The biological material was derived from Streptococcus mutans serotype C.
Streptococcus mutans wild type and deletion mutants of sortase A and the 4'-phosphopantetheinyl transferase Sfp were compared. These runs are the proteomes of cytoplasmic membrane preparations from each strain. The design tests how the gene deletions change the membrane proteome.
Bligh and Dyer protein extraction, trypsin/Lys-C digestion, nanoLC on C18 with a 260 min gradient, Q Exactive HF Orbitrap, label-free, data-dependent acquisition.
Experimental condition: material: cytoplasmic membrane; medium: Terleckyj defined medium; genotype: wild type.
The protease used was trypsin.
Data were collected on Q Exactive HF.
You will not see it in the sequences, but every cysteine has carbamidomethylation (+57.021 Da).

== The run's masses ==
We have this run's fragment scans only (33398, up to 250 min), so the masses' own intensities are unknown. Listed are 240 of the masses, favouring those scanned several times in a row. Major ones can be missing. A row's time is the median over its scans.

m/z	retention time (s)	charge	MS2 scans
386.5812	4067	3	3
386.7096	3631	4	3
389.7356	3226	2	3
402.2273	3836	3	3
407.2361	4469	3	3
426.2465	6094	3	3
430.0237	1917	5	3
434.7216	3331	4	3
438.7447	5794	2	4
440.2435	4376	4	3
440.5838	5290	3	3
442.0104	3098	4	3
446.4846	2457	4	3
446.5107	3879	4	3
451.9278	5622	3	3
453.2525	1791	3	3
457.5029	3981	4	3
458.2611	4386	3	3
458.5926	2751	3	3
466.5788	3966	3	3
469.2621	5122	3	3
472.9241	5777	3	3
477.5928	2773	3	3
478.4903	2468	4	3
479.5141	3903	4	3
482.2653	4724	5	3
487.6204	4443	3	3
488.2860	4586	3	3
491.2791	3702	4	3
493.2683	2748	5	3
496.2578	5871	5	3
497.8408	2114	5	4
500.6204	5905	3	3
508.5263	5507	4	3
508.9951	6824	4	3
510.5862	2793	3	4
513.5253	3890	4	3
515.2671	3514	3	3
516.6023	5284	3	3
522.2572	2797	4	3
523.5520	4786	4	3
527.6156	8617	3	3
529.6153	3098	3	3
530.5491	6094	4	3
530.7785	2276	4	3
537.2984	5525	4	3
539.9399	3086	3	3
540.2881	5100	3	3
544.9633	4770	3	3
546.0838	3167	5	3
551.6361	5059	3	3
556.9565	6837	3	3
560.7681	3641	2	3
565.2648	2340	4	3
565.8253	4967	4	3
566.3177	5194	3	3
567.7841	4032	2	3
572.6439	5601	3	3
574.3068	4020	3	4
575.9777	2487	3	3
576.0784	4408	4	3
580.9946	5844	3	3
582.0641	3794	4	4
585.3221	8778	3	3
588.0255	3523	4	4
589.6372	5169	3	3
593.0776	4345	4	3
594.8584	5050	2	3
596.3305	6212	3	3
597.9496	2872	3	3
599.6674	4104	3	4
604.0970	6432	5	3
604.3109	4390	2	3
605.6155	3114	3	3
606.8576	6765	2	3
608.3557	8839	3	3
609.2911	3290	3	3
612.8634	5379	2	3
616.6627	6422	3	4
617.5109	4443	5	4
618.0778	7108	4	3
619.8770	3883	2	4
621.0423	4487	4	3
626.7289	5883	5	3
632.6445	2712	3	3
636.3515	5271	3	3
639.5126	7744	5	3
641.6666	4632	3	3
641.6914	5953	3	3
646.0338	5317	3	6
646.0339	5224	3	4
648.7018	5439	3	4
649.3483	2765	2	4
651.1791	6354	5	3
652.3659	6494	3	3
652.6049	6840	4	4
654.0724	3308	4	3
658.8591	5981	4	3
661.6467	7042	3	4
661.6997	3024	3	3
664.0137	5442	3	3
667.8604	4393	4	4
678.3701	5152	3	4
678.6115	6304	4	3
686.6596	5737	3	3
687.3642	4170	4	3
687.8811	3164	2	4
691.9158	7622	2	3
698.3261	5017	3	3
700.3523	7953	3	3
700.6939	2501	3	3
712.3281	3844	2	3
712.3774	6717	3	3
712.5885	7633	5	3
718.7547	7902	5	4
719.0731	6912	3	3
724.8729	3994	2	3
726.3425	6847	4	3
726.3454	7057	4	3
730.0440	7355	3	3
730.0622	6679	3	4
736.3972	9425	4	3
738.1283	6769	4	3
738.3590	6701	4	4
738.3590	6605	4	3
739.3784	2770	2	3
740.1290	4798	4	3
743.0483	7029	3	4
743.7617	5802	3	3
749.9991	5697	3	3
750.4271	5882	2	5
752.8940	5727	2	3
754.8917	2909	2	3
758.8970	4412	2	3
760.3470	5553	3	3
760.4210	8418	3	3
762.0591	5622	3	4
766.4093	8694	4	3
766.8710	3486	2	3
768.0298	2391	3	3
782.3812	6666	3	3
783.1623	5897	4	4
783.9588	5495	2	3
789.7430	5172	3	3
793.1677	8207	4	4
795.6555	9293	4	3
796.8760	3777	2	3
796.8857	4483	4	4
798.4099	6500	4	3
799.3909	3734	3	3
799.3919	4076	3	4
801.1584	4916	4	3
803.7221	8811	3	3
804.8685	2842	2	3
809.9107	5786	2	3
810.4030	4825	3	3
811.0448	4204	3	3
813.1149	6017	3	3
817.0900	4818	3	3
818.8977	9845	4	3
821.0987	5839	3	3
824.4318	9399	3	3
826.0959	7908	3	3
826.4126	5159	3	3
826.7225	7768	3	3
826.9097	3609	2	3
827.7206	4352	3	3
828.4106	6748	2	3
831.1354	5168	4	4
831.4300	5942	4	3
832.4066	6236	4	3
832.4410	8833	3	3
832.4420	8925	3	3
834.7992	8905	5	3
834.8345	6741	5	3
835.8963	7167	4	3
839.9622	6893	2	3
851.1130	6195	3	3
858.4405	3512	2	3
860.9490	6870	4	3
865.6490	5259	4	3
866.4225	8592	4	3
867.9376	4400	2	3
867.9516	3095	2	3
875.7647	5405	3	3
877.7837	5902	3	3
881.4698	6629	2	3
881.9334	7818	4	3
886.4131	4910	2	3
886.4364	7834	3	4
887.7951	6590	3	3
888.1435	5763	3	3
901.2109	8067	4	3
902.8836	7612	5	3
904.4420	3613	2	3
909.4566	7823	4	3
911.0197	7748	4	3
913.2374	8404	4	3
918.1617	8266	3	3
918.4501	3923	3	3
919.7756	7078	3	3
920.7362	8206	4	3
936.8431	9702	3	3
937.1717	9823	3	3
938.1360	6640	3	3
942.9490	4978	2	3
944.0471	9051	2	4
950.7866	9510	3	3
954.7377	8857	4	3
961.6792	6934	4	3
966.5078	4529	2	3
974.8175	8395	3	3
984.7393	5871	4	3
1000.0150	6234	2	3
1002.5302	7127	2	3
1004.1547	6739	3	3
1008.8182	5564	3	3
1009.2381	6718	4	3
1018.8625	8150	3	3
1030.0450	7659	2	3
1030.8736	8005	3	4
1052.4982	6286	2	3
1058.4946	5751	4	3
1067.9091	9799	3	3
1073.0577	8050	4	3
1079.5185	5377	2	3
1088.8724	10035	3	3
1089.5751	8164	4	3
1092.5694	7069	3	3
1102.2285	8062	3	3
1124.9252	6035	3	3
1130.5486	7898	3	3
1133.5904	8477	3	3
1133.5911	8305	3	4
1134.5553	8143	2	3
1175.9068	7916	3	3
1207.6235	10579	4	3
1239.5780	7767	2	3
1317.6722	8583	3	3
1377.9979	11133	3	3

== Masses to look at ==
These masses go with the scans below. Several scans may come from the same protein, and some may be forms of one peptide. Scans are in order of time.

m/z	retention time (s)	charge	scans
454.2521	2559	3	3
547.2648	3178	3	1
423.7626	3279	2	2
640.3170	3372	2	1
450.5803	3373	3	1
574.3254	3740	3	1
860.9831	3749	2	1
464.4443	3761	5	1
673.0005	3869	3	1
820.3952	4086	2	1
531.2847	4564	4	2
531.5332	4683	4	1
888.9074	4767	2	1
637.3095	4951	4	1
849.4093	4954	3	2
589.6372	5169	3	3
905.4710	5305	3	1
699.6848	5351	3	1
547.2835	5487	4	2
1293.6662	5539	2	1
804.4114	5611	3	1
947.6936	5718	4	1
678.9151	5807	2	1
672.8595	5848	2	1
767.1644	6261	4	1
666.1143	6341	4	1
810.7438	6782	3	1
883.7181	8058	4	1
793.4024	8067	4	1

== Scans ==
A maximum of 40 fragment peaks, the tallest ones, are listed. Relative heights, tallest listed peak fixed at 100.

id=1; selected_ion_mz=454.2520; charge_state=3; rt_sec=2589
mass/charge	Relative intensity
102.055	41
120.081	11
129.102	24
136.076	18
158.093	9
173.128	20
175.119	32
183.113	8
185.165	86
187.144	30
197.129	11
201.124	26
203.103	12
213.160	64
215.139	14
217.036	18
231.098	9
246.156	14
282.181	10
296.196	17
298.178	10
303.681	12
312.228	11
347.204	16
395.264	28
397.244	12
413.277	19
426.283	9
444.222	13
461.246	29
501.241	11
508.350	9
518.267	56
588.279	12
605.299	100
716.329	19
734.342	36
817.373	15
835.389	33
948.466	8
Marked peaks: y1 at 175.119; y2 at 246.156; y3 at 347.204; y4 at 461.246; y5 at 518.267; y6 at 605.299; y7 at 734.342; y8 at 835.389; y9 at 948.466; b2 at 213.160; b3 at 312.228; b4 at 413.277; y1-NH3 at 158.093; y4-NH3 at 444.222; y5-NH3 at 501.241; y6-NH3 at 588.279; y7-H2O at 716.329; y8-H2O at 817.373; b4-H2O at 395.264; b5-H2O at 508.350; a2 at 185.165; internal VT-CO at 173.128; internal VT-H2O at 183.113; internal TI-CO at 187.144; internal TI-H2O at 197.129; internal VT at 201.124; internal TE-CO at 203.103; internal TI at 215.139; internal TE at 231.098; E immonium at 102.055
Candidate: LVVTITESGNTAR - very high

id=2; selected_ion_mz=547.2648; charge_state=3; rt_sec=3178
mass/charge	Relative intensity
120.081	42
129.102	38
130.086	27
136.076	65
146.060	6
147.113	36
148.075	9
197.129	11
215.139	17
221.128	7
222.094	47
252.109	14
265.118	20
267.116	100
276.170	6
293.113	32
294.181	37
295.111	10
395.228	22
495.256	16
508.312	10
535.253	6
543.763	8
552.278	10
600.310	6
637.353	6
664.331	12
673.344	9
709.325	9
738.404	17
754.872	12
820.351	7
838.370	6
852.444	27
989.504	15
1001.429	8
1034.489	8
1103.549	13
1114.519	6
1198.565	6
Marked peaks: y1 at 147.113; y2 at 294.181; y3 at 395.228; y4 at 508.312; y5 at 637.353; y6 at 738.404; y7 at 852.444; y8 at 989.504; y8++ at 495.256; y9 at 1103.549; y9++ at 552.278; y11++ at 673.344; y12++ at 754.872; b2 at 295.111; y1-H2O at 129.102; y1-NH3 at 130.086; y2-H2O at 276.170; y9-NH3++ at 543.763; y10-NH3++ at 600.310; y11-H2O++ at 664.331; a2 at 267.116; internal LT-H2O at 197.129; internal LT at 215.139; internal NH at 252.109; internal YE-CO at 265.118; internal YE at 293.113; F immonium at 120.081; Y immonium at 136.076
Candidate: MYEINHNTELTFK - very high

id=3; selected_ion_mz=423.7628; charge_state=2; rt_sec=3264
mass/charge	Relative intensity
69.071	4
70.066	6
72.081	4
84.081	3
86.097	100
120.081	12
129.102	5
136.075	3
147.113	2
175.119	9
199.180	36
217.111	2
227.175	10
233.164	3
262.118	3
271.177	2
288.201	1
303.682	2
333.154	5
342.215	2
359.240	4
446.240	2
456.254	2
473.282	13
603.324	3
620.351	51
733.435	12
Marked peaks: y1 at 175.119; y2 at 288.201; y3 at 359.240; y4 at 473.282; y5 at 620.351; y6 at 733.435; b2 at 227.175; y2-NH3 at 271.177; y3-NH3 at 342.215; y4-NH3 at 456.254; y5-NH3 at 603.324; a2 at 199.180; internal FN at 262.118; internal FNA at 333.154; internal LFNA at 446.240; L/I immonium at 86.097; F immonium at 120.081
Candidate: ILFNAIR - very high

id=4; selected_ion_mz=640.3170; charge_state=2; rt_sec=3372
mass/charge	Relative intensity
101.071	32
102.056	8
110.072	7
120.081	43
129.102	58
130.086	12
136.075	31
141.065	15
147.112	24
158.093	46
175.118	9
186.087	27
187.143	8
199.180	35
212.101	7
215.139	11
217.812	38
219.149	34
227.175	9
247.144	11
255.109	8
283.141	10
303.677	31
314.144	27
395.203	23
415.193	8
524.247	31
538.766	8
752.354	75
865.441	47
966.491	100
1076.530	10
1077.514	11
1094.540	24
Marked peaks: y1 at 175.118; y3 at 395.203; y4 at 524.247; y6 at 752.354; y7 at 865.441; y8 at 966.491; y9 at 1094.540; b2 at 186.087; b3 at 314.144; b4 at 415.193; y9-H2O at 1076.530; y9-NH3 at 1077.514; y9-H2O++ at 538.766; a2 at 158.093; internal TL-CO at 187.143; internal LL-CO at 199.180; internal TL at 215.139; internal LL at 227.175; Q immonium at 101.071; E immonium at 102.056; Y immonium at 136.075
Candidate: NAQTLLN(+0.98)EYGR - very high

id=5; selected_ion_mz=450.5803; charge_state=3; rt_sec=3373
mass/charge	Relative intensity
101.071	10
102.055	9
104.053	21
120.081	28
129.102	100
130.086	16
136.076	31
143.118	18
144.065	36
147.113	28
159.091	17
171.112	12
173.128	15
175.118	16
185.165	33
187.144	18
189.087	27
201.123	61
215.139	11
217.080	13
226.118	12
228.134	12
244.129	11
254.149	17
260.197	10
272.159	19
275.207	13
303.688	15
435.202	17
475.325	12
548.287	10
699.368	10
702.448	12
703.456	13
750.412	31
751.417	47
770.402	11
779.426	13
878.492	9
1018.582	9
Marked peaks: y1 at 147.113; y2 at 260.197; y6 at 779.426; y7 at 878.492; y1-H2O at 129.102; y1-NH3 at 130.086; a2 at 201.123; Q immonium at 101.071; E immonium at 102.055; Y immonium at 136.076
Candidate: DLDKVYEVQLK - high

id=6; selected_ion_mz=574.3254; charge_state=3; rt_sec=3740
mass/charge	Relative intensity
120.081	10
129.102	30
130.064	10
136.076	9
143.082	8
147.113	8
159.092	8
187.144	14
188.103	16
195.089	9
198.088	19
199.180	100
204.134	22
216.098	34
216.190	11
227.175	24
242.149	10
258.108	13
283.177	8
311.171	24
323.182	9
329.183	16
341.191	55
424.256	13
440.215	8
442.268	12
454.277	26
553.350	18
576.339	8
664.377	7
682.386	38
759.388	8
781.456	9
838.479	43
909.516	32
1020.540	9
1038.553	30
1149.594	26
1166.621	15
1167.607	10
Marked peaks: y1 at 147.113; y2 at 204.134; y3 at 341.191; y4 at 454.277; y5 at 553.350; y6 at 682.386; y7 at 781.456; y8 at 838.479; y9 at 909.516; y10 at 1038.553; y11 at 1166.621; b2 at 227.175; b4 at 442.268; y1-H2O at 129.102; y3-H2O at 323.182; y6-H2O at 664.377; y10-H2O at 1020.540; y11-NH3 at 1149.594; b4-H2O at 424.256; a2 at 199.180; internal NT-CO at 188.103; internal HG at 195.089; internal NT-H2O at 198.088; internal NT at 216.098; internal IQ at 242.149; internal QE at 258.108; internal INT-H2O at 311.171; internal INT at 329.183
Candidate: LINTIQEAGVEVIHGK - very high

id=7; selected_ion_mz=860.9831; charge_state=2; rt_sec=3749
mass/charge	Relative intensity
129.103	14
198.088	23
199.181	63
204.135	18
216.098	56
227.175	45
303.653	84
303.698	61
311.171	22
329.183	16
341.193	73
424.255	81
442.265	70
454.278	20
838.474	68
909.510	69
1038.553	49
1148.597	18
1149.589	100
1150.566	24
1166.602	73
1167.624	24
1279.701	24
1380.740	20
Same neutral mass as scan 6, in a different charge state and at about the same time. The peaks in common include that scan's b4, y2, y3, y4, y8, y9, y10 and y11.
Marked peaks: y2 at 204.135; y3 at 341.193; y4 at 454.278; y8 at 838.474; y9 at 909.510; y10 at 1038.553; y11 at 1166.602; y12 at 1279.701; y13 at 1380.740; b2 at 227.175; b4 at 442.265; y1-H2O at 129.103; y11-H2O at 1148.597; y11-NH3 at 1149.589; b4-H2O at 424.255; a2 at 199.181; internal NT-H2O at 198.088; internal NT at 216.098; internal INT-H2O at 311.171; internal INT at 329.183
Candidate: LINTIQEAGVEVIHGK - very high

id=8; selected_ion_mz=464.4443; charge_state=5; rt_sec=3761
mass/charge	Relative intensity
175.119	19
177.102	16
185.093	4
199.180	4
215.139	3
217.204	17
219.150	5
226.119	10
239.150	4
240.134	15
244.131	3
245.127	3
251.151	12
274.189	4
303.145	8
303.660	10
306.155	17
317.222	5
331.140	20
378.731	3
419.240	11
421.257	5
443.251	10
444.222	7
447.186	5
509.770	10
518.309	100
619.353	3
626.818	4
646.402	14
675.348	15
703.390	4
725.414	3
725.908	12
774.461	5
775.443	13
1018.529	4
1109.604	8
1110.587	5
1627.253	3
Marked peaks: y1 at 175.119; y2 at 274.189; y3 at 421.257; y4 at 518.309; y5 at 646.402; y6 at 774.461; y8 at 1018.529; y8++ at 509.770; y10++ at 626.818; y11++ at 675.348; y7-H2O++ at 443.251; internal PS at 185.093; internal DK at 244.131; internal PF at 245.127; internal LH at 251.151; internal PSFD at 447.186
Candidate: NLHLFTDKPSFDEQKPFVR - very high

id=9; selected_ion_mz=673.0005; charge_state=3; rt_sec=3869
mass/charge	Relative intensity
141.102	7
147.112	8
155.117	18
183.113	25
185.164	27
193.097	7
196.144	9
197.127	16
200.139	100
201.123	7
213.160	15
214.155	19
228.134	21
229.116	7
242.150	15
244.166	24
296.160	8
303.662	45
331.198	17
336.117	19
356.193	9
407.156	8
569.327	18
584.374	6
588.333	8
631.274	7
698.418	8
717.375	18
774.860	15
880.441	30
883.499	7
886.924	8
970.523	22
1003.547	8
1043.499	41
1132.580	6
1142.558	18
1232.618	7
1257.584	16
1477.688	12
Marked peaks: y1 at 147.112; y2 at 244.166; y3 at 331.198; y5 at 588.333; y6 at 717.375; y7 at 880.441; y8 at 1043.499; y9 at 1142.558; y10 at 1257.584; y12 at 1477.688; y13++ at 774.860; b2 at 228.134; b3 at 356.193; y15-NH3++ at 886.924; a2 at 200.139; internal IQ-CO at 214.155; internal IQ at 242.150; internal GYD at 336.117; internal AGYD at 407.156
Candidate: NIQLAGYDVYYEEKSPK - very high

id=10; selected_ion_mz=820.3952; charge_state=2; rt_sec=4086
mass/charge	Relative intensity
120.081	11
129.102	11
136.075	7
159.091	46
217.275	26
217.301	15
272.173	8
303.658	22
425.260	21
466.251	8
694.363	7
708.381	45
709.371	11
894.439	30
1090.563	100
Marked peaks: y3 at 425.260; y6 at 708.381; y8 at 894.439; y10 at 1090.563; F immonium at 120.081; W immonium at 159.091
Candidate: FDWTPVGEPADIHR - high

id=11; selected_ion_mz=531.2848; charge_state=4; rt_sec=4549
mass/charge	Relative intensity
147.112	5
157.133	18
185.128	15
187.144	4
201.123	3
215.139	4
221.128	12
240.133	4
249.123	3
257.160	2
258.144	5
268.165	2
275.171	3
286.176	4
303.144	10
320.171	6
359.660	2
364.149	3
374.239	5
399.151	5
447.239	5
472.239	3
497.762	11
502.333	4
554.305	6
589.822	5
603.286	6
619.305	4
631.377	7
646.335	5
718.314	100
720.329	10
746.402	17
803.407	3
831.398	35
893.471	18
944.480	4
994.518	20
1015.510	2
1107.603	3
Marked peaks: y1 at 147.112; y2 at 275.171; y3 at 374.239; y4 at 502.333; y5 at 631.377; y6 at 746.402; y7 at 893.471; y7++ at 447.239; y8 at 994.518; y8++ at 497.762; y9 at 1107.603; y9++ at 554.305; y10++ at 589.822; b2 at 320.171; b5 at 603.286; b6 at 718.314; b6++ at 359.660; b7 at 831.398; b8 at 944.480; b9 at 1015.510; y2-H2O at 257.160; y2-NH3 at 258.144; b2-NH3 at 303.144; a7 at 803.407; internal LA-CO at 157.133; internal LA at 185.128; internal LT-CO at 187.144; internal LT at 215.139; internal TF-CO at 221.128; internal TF at 249.123; internal ALT-H2O at 268.165; internal ALT at 286.176; internal TFD at 364.149; internal PDAD at 399.151; internal DEKV at 472.239
Candidate: YRPDADILALTFDEKVQK - very high

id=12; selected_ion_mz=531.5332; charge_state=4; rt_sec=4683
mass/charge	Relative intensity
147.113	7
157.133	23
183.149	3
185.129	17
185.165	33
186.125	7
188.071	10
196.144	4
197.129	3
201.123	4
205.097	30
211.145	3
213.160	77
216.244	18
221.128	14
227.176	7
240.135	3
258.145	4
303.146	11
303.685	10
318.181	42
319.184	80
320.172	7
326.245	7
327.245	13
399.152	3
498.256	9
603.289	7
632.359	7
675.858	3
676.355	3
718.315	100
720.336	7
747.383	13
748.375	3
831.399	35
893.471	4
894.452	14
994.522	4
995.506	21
Compared with scan 11, the neutral mass is about 0.99 Da heavier. The peaks in common include that scan's b2, b5, b6, b7 and y1. Moved by the same mass, divided by the ion's charge: that scan's y5 to 632.359, y6 to 747.383, y7 to 894.452, y8 to 995.506, y8++ to 498.256.
Marked peaks: y1 at 147.113; y5 at 632.359; y6 at 747.383; y7 at 894.452; y8 at 995.506; y8++ at 498.256; b2 at 320.172; b5 at 603.289; b6 at 718.315; b7 at 831.399; y2-H2O at 258.145; y16-H2O++ at 893.471; b2-NH3 at 303.146; internal PDAD at 399.152
Candidate: YRPDADILALTFDEKVQ(+0.98)K - high

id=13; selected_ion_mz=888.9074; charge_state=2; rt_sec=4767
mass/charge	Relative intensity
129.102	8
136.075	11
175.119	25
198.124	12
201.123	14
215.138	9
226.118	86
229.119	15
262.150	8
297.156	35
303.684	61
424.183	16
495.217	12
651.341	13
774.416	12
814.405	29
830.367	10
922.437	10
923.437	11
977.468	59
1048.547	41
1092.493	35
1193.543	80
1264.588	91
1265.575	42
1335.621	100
Marked peaks: y1 at 175.119; y2 at 262.150; y5 at 651.341; y6 at 814.405; y7 at 977.468; y8 at 1092.493; y9 at 1193.543; y10 at 1264.588; y11 at 1335.621; b4-H2O at 424.183; b5-H2O at 495.217; internal PQ-CO at 198.124; internal LS at 201.123; internal PQ at 226.118; internal PQA at 297.156; Y immonium at 136.075
Candidate: ESPQAATDYYFELSR - very high

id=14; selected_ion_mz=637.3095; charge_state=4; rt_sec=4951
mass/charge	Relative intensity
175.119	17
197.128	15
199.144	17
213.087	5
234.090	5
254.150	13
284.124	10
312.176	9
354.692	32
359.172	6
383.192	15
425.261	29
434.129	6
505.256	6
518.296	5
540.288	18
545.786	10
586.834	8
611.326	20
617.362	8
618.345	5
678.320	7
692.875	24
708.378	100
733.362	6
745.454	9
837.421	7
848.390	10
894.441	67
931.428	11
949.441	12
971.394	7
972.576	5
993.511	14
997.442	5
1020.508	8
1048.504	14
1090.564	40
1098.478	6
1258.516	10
Compared with scan 10, this peptide measures about 906.43 Da heavier. The peaks in common include that scan's y3, y6, y8 and y10.
Marked peaks: y1 at 175.119; y2 at 312.176; y3 at 425.261; y4 at 540.288; y5 at 611.326; y6 at 708.378; y6++ at 354.692; y7 at 837.421; y8 at 894.441; y9 at 993.511; y10 at 1090.564; y10++ at 545.786; b2 at 199.144; b3 at 359.172; internal PV at 197.128; internal PVG at 254.150; internal GEP at 284.124; internal PVGE at 383.192
Candidate: VVCTGDFKFDWTPVGEPADIHR - very high

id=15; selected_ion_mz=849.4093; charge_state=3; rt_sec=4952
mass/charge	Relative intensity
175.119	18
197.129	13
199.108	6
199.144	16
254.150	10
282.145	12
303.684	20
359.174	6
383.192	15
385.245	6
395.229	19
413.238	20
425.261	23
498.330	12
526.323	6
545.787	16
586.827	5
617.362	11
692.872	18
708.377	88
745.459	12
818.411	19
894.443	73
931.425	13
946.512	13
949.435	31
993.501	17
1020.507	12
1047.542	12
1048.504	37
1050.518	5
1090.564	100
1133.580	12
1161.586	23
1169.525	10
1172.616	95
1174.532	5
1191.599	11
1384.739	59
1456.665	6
Same neutral mass as scan 14, at another charge and at about the same time. The peaks in common include that scan's b3, y1, y3, y6, y8, y9, y10 and y10++.
Marked peaks: y1 at 175.119; y3 at 425.261; y6 at 708.377; y8 at 894.443; y9 at 993.501; y10 at 1090.564; y10++ at 545.787; y11 at 1191.599; y20++ at 1174.532; b2 at 199.144; b3 at 359.174; b10 at 1169.525; b12 at 1456.665; internal PV at 197.129; internal TP at 199.108; internal PVG at 254.150; internal PVGE at 383.192
Candidate: VVCTGDFKFDWTPVGEPADIHR - high
Probable second peptide in the scan: RYANLDDTVIPDAENLKVTLER, 3+, precursor 849.11. Ions: y5 at 617.362; y6 at 745.459; b8 at 949.435; b9 at 1048.504; b10 at 1161.586; y12 at 1384.739

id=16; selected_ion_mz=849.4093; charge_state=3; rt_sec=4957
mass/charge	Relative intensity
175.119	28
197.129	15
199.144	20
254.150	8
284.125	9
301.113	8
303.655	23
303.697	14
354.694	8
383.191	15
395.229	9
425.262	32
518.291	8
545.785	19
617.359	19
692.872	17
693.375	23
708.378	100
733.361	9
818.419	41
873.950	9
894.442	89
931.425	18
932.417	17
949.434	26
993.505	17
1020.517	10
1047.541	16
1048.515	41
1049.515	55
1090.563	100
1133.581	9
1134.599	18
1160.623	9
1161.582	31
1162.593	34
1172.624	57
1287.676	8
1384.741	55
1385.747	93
The same precursor as scan 15 and at about the same time. The peaks in common include that scan's b2, y1, y3, y6, y8, y9, y10 and y10++.
Marked peaks: y1 at 175.119; y3 at 425.262; y6 at 708.378; y6++ at 354.694; y8 at 894.442; y9 at 993.505; y10 at 1090.563; y10++ at 545.785; b2 at 199.144; internal PVG at 254.150; internal GEP at 284.125; internal PVGE at 383.191
Candidate: VVCTGDFKFDWTPVGEPADIHR - high
Probable second peptide in the scan: RYANLDDTVIPDAENLKVTLER, 3+, precursor 849.11. Ions: y4 at 518.291; y5 at 617.359; b6 at 733.361; b8 at 949.434; b10 at 1161.582; y12 at 1384.741

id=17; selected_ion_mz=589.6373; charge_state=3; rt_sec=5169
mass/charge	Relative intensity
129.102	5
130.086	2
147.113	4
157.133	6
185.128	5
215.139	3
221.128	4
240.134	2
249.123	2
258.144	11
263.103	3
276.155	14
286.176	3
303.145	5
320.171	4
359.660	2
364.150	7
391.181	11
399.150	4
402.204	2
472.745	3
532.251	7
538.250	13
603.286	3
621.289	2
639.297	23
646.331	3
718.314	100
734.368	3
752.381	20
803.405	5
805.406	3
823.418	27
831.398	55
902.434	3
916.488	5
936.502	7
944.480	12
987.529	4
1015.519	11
Compared with scan 11, the neutral mass is about 355.22 Da lighter. Recurring here: scan 11's b2, b5, b6, b6++, b7, b8, b9 and y1. Moved by the same mass: scan 11's y5 to 276.155 (y2 here), y6 to 391.181 (y3 here), y7 to 538.250 (y4 here), y8 to 639.297 (y5 here), y9 to 752.381 (y6 here).
Marked peaks: y1 at 147.113; y2 at 276.155; y3 at 391.181; y4 at 538.250; y5 at 639.297; y6 at 752.381; y7 at 823.418; y8 at 936.502; b2 at 320.171; b4 at 532.251; b5 at 603.286; b6 at 718.314; b6++ at 359.660; b7 at 831.398; b8 at 944.480; b8++ at 472.745; b9 at 1015.519; y1-H2O at 129.102; y1-NH3 at 130.086; y2-H2O at 258.144; y5-H2O at 621.289; y6-H2O at 734.368; y7-H2O at 805.406; b2-NH3 at 303.145; a7 at 803.405; a8 at 916.488; a9 at 987.529; internal LA-CO at 157.133; internal LA at 185.128; internal LT at 215.139; internal TF-CO at 221.128; internal TF at 249.123; internal FD at 263.103; internal ALT at 286.176; internal TFD at 364.150; internal PDAD at 399.150
Candidate: YRPDADILALTFDEK - very high

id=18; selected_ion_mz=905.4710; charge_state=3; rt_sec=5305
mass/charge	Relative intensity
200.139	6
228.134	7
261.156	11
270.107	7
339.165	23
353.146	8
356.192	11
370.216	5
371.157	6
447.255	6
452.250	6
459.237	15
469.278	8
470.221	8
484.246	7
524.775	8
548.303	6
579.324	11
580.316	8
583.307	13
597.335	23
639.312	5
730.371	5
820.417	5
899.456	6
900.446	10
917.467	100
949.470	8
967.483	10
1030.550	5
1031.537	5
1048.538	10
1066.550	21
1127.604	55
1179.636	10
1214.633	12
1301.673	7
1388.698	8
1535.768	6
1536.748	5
Marked peaks: y2 at 261.156; y4 at 447.255; y5 at 548.303; y8 at 820.417; y9 at 917.467; y9++ at 459.237; y10 at 1030.550; y11 at 1127.604; y12 at 1214.633; y13 at 1301.673; y14 at 1388.698; y15 at 1535.768; b2 at 228.134; b3 at 356.192; b4 at 469.278; b5 at 597.335; b9 at 967.483; b10 at 1066.550; b11 at 1179.636; y9-NH3 at 900.446; b3-NH3 at 339.165; b4-NH3 at 452.250; b5-H2O at 579.324; b9-H2O at 949.470; b10-H2O at 1048.538; a2 at 200.139; internal PGD at 270.107; internal PGDT at 371.157; internal PGDTV at 470.221; internal PGDTVI at 583.307
Candidate: QVQLQPGDTVIFSSSPIPGNTTSVNK - very high

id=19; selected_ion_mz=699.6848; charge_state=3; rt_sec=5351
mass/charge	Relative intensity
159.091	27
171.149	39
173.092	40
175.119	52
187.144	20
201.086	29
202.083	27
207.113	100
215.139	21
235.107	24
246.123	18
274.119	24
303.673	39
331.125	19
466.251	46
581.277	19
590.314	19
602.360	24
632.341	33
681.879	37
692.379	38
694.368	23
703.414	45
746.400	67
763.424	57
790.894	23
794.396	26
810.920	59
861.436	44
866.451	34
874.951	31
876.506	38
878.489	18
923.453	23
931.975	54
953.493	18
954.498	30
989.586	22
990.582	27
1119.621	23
Marked peaks: y1 at 175.119; y11++ at 632.341; y12++ at 681.879; y13++ at 746.400; y14++ at 810.920; y15++ at 874.951; y16++ at 931.975; b2 at 235.107; y16-NH3++ at 923.453; a2 at 207.113
Candidate: SFNQEEVIELAQAYSGRR - high

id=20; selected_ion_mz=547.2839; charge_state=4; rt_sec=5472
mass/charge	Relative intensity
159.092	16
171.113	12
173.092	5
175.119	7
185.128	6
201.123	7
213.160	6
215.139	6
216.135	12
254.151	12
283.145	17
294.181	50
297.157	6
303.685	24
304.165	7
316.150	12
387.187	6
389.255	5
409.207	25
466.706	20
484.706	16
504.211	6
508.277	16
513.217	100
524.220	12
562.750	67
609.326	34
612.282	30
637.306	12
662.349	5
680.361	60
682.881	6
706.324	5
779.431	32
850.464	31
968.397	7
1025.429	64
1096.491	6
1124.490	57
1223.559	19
Marked peaks: y2 at 294.181; y3 at 409.207; y4 at 508.277; y5 at 609.326; y6 at 680.361; y7 at 779.431; y8 at 850.464; b4 at 524.220; b5 at 637.306; b8 at 968.397; b8++ at 484.706; b9 at 1025.429; b9++ at 513.217; b10 at 1124.490; b10++ at 562.750; b11 at 1223.559; b11++ at 612.282; y6-H2O at 662.349; b6-H2O at 706.324; b9-H2O++ at 504.211; internal AV at 171.113; internal AT at 173.092; internal LA at 185.128; internal LS at 201.123; internal VL at 213.160; internal DLS at 316.150; internal ATVD at 387.187
Candidate: DRHDLSEDGVVLAVATVDFK - very high

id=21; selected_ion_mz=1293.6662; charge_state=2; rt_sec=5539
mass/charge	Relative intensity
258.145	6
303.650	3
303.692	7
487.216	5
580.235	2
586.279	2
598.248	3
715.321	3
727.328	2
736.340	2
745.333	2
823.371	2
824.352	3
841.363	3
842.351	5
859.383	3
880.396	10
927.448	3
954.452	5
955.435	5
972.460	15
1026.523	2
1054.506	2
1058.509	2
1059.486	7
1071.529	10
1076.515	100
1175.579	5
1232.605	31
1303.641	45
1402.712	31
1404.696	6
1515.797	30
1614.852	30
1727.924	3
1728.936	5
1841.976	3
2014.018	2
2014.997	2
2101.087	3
Marked peaks: y7 at 736.340; y8 at 823.371; y9 at 880.396; y11 at 1076.515; y12 at 1175.579; y13 at 1232.605; y14 at 1303.641; y15 at 1402.712; y16 at 1515.797; y17 at 1614.852; y18 at 1727.924; y19 at 1841.976; y21 at 2014.018; y22 at 2101.087; b3 at 258.145; b8 at 745.333; b9 at 859.383; b10 at 972.460; b11 at 1071.529; y11-H2O at 1058.509; y11-NH3 at 1059.486; b8-H2O at 727.328; b9-H2O at 841.363; b9-NH3 at 842.351; b10-H2O at 954.452; b10-NH3 at 955.435; b11-NH3 at 1054.506; y18 iso1 at 1728.936
Candidate: SGLVESGDNIVIVAGVPVGSGGTNTMR - very high

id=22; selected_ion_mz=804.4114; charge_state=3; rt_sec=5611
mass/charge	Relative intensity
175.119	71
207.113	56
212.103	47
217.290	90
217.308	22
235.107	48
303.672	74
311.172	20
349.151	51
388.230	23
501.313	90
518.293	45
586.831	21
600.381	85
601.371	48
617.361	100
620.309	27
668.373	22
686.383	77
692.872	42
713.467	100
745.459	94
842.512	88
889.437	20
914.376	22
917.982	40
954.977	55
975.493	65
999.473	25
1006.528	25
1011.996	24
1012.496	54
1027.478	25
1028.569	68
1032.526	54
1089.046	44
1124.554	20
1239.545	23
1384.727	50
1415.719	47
Marked peaks: -
Candidate: no confident match

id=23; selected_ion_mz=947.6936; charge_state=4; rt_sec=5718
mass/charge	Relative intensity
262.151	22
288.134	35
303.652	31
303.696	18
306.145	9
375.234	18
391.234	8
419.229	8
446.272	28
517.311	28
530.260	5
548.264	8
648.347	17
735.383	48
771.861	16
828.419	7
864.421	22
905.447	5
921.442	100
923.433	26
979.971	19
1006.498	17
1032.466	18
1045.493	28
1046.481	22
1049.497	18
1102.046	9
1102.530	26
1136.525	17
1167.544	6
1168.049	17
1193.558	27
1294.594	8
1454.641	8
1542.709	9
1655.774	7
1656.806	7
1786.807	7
Marked peaks: y2 at 262.151; y3 at 375.234; y4 at 446.272; y5 at 517.311; y6 at 648.347; y7 at 735.383; y8 at 864.421; y9 at 921.442; y10 at 1049.497; y11 at 1136.525; y12 at 1193.558; y13 at 1294.594; y14 at 1454.641; b3 at 306.145; b4 at 419.229; b5 at 548.264; b16++ at 923.433; b17++ at 979.971; b18++ at 1045.493; b19++ at 1102.046; b20++ at 1167.544; y10-NH3 at 1032.466; b3-H2O at 288.134; b5-H2O at 530.260; a4 at 391.234
Candidate: GTFIEPNEIKEYHASEIMIMCTGSQGESMAALSR - very high

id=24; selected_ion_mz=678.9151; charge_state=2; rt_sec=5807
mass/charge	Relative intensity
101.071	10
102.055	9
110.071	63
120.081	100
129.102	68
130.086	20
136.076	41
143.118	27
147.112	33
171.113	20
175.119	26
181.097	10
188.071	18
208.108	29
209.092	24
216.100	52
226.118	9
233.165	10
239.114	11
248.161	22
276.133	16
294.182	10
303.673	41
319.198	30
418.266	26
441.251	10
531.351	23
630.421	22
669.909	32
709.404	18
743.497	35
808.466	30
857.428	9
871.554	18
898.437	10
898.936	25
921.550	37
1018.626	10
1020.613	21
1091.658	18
Marked peaks: y1 at 147.112; y2 at 248.161; y3 at 319.198; y4 at 418.266; y5 at 531.351; y6 at 630.421; y7 at 743.497; y8 at 871.554; y9 at 1018.626; b2 at 226.118; y1-H2O at 129.102; y1-NH3 at 130.086; b2-H2O at 208.108; b2-NH3 at 209.092; b6-H2O at 709.404; b7-H2O at 808.466; b8-H2O at 921.550; b9-H2O at 1020.613; b10-H2O at 1091.658; a1 at 101.071; precursor-H2O++ at 669.909; internal VA-CO at 143.118; internal VA at 171.113; internal FQ at 276.133; F immonium at 120.081
Candidate: QPIFQIVLVATK - very high

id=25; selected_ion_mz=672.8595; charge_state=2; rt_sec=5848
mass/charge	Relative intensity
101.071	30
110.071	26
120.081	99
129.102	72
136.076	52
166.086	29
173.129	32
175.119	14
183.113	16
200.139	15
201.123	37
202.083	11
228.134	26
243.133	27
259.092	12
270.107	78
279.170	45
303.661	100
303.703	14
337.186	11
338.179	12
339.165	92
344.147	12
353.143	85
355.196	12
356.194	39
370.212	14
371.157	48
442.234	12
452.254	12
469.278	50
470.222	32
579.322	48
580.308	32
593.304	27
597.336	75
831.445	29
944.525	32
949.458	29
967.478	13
Compared with scan 18, this peptide measures about 1369.69 Da lighter. The peaks in common include that scan's b2, b3, b4, b5 and b9. Moved by the same mass: that scan's y15 to 166.086 (y1 here).
Marked peaks: y1 at 166.086; y2 at 279.170; b2 at 228.134; b3 at 356.194; b4 at 469.278; b5 at 597.336; b9 at 967.478; b3-H2O at 338.179; b3-NH3 at 339.165; b4-NH3 at 452.254; b5-H2O at 579.322; b5-NH3 at 580.308; a1 at 101.071; a2 at 200.139; internal TV-CO at 173.129; internal TV-H2O at 183.113; internal TV at 201.123; internal PGD at 270.107; internal QLQ at 370.212; internal PGDT at 371.157; internal PGDTV at 470.222; F immonium at 120.081
Candidate: QVQLQPGDTVIF - very high

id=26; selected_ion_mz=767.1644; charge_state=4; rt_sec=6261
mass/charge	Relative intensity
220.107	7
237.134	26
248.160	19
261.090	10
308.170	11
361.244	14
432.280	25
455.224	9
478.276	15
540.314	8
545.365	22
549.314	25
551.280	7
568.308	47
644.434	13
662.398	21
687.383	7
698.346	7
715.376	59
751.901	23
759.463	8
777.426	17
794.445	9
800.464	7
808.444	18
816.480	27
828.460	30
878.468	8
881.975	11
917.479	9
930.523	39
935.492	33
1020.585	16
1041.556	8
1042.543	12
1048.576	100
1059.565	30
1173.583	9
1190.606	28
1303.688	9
Marked peaks: y2 at 248.160; y3 at 361.244; y4 at 432.280; y5 at 545.365; y6 at 644.434; y7 at 759.463; y8 at 816.480; y9 at 930.523; y10 at 1059.565; y11 at 1190.606; y12 at 1303.688; b2 at 237.134; b3 at 308.170; b5 at 478.276; b6 at 549.314; b7 at 662.398; b8 at 777.426; b9 at 878.468; b10 at 935.492; b11 at 1048.576; b15++ at 751.901; b16++ at 808.444; b17++ at 881.975; y10-H2O at 1041.556; y10-NH3 at 1042.543; y11-NH3 at 1173.583; b10-H2O at 917.479; a11 at 1020.585; internal ME at 261.090; internal PKDN at 455.224; internal PKDNI at 568.308; internal PKDNIF at 715.376
Candidate: VHAGLAIDTGIPKDNIFIMENGDVLALTK - very high

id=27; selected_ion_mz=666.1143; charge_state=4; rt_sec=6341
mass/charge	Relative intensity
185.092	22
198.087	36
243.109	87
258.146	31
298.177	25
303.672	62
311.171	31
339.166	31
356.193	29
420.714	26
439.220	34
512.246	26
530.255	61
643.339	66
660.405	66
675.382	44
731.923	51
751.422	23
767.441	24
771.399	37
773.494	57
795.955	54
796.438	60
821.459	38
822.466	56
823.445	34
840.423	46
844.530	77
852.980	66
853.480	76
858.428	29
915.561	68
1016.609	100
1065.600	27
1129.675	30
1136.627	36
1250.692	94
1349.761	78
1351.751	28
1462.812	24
Marked peaks: y3 at 439.220; y6 at 796.438; y8 at 1065.600; y9 at 1136.627; y10 at 1250.692; y11 at 1349.761; y11++ at 675.382; y12++ at 731.923; y13++ at 767.441; y14++ at 795.955; y15++ at 852.980; b5 at 530.255; b6 at 643.339; b7 at 771.399; b8 at 858.428; y2-H2O at 258.146; b5-H2O at 512.246; b8-H2O at 840.423; b8-H2O++ at 420.714; internal NGA at 243.109; internal NGAI at 356.193; y15++ iso1 at 853.480
Candidate: NKEASIQSVNGAIVNALRPFLYEK - very high

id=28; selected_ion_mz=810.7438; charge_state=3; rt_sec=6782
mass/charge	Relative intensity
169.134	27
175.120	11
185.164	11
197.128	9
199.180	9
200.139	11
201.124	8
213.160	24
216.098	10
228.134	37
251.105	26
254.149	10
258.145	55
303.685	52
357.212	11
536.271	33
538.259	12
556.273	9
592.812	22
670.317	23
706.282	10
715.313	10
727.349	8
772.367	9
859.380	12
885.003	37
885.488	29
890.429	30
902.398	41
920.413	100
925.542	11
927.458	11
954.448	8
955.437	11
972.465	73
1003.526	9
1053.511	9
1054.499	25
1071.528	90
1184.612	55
Against scan 21, this peptide measures about 156.11 Da lighter. Shared peaks include that scan's b3, b9, b10 and b11. Shifted by that mass: scan 21's y11 to 920.413 (y10 here).
Marked peaks: y2 at 251.105; y10 at 920.413; b3 at 258.145; b4 at 357.212; b9 at 859.380; b10 at 972.465; b11 at 1071.528; b12 at 1184.612; y8-H2O at 706.282; y10-H2O at 902.398; b10-H2O at 954.448; b10-NH3 at 955.437; b11-H2O at 1053.511; b11-NH3 at 1054.499; internal VP-CO at 169.134; internal LV-CO at 185.164; internal VP at 197.128; internal NI-CO at 200.139; internal LV at 213.160; internal TN at 216.098; internal NI at 228.134; internal GVP at 254.149
Candidate: SGLVESGDNIVIVAGVPVGSGGTNTM - high

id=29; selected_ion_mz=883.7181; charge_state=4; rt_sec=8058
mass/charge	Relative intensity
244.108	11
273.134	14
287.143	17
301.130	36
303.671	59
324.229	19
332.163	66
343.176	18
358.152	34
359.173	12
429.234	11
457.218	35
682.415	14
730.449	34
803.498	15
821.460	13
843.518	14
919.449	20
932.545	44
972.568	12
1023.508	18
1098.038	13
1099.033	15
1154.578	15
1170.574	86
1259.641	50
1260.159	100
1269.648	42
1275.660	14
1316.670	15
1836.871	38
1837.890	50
Marked peaks: y7 at 730.449; y8 at 843.518; y9 at 972.568; y17 at 1836.871; y20++ at 1098.038; y21++ at 1154.578; y23++ at 1259.641; b3 at 332.163; internal MIN at 359.173; internal NWGV at 457.218; y17 iso1 at 1837.890
Candidate: SLMINWGVIPILTEKPASTDDMFEIAEKAALK - high

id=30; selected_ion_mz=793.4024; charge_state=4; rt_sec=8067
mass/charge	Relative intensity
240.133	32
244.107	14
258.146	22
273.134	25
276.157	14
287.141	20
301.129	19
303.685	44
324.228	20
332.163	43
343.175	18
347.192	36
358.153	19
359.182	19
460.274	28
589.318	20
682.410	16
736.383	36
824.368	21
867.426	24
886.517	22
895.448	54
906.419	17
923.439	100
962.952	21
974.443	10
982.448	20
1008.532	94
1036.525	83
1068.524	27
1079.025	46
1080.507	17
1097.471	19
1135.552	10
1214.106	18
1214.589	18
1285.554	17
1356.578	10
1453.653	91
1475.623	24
Marked peaks: -
Candidate: none found

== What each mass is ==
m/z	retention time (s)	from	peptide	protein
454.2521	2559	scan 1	LVVTITESGNTAR	pykF
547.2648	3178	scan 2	MYEINHNTELTFK	rnj
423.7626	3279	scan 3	ILFNAIR	rnj
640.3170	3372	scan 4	NAQTLLN(+0.98)EYGR	pykF
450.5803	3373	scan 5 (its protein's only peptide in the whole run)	DLDKVYEVQLK	HlyD family secretion protein (A0AAX1K563) (rests on one peptide)
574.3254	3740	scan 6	LINTIQEAGVEVIHGK	rnj
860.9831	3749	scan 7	LINTIQEAGVEVIHGK	rnj
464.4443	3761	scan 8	NLHLFTDKPSFDEQKPFVR	Cystathionine beta-lyase (Q8DT89)
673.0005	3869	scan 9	NIQLAGYDVYYEEKSPK	rmpE
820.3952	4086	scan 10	FDWTPVGEPADIHR	rnj
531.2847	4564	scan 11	YRPDADILALTFDEKVQK	pykF
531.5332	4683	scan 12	YRPDADILALTFDEKVQ(+0.98)K	pykF
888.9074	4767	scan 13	ESPQAATDYYFELSR	Cystathionine beta-lyase (Q8DT89)
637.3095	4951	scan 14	VVCTGDFKFDWTPVGEPADIHR	rnj
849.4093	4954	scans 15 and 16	VVCTGDFKFDWTPVGEPADIHR	rnj
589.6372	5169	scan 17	YRPDADILALTFDEK	pykF
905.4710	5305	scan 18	QVQLQPGDTVIFSSSPIPGNTTSVNK	rnj
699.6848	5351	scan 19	SFNQEEVIELAQAYSGRR	Cystathionine beta-lyase (Q8DT89)
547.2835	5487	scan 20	DRHDLSEDGVVLAVATVDFK	rnj
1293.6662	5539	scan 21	SGLVESGDNIVIVAGVPVGSGGTNTMR	pykF
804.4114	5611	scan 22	unknown	-
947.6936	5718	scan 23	GTFIEPNEIKEYHASEIMIMCTGSQGESMAALSR	rnj
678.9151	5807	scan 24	QPIFQIVLVATK	Cof-type HAD-IIB family hydrolase (A0AAX1K2T0)
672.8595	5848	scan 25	QVQLQPGDTVIF	rnj
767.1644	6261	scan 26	VHAGLAIDTGIPKDNIFIMENGDVLALTK	rnj
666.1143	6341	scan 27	NKEASIQSVNGAIVNALRPFLYEK	rnj
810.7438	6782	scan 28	SGLVESGDNIVIVAGVPVGSGGTNTM	pykF
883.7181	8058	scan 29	SLMINWGVIPILTEKPASTDDMFEIAEKAALK	pykF
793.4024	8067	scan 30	unknown	-

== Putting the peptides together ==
- Scans 1, 4, 11, 12, 17, 21, 28 and 29: 7 peptides of Pyruvate kinase (pykF, Q8DTX7). These scans cover residues 362-372, 402-414 and 419-495 of its 500 residues.
- Scans 2, 3, 6, 7, 10, 14, 15, 16, 18, 20, 23, 25, 26 and 27: 11 peptides of Ribonuclease J (rnj, A0AAX1K145). These scans cover residues 121-133, 161-182, 279-312, 320-361, 400-428, 459-478, 509-515 and 520-543 of its 560 residues.
- Scans 8, 13 and 19: 3 peptides of Cystathionine beta-lyase (SMU_1475c, Q8DT89). These scans cover residues 55-88 and 178-195 of its 211 residues.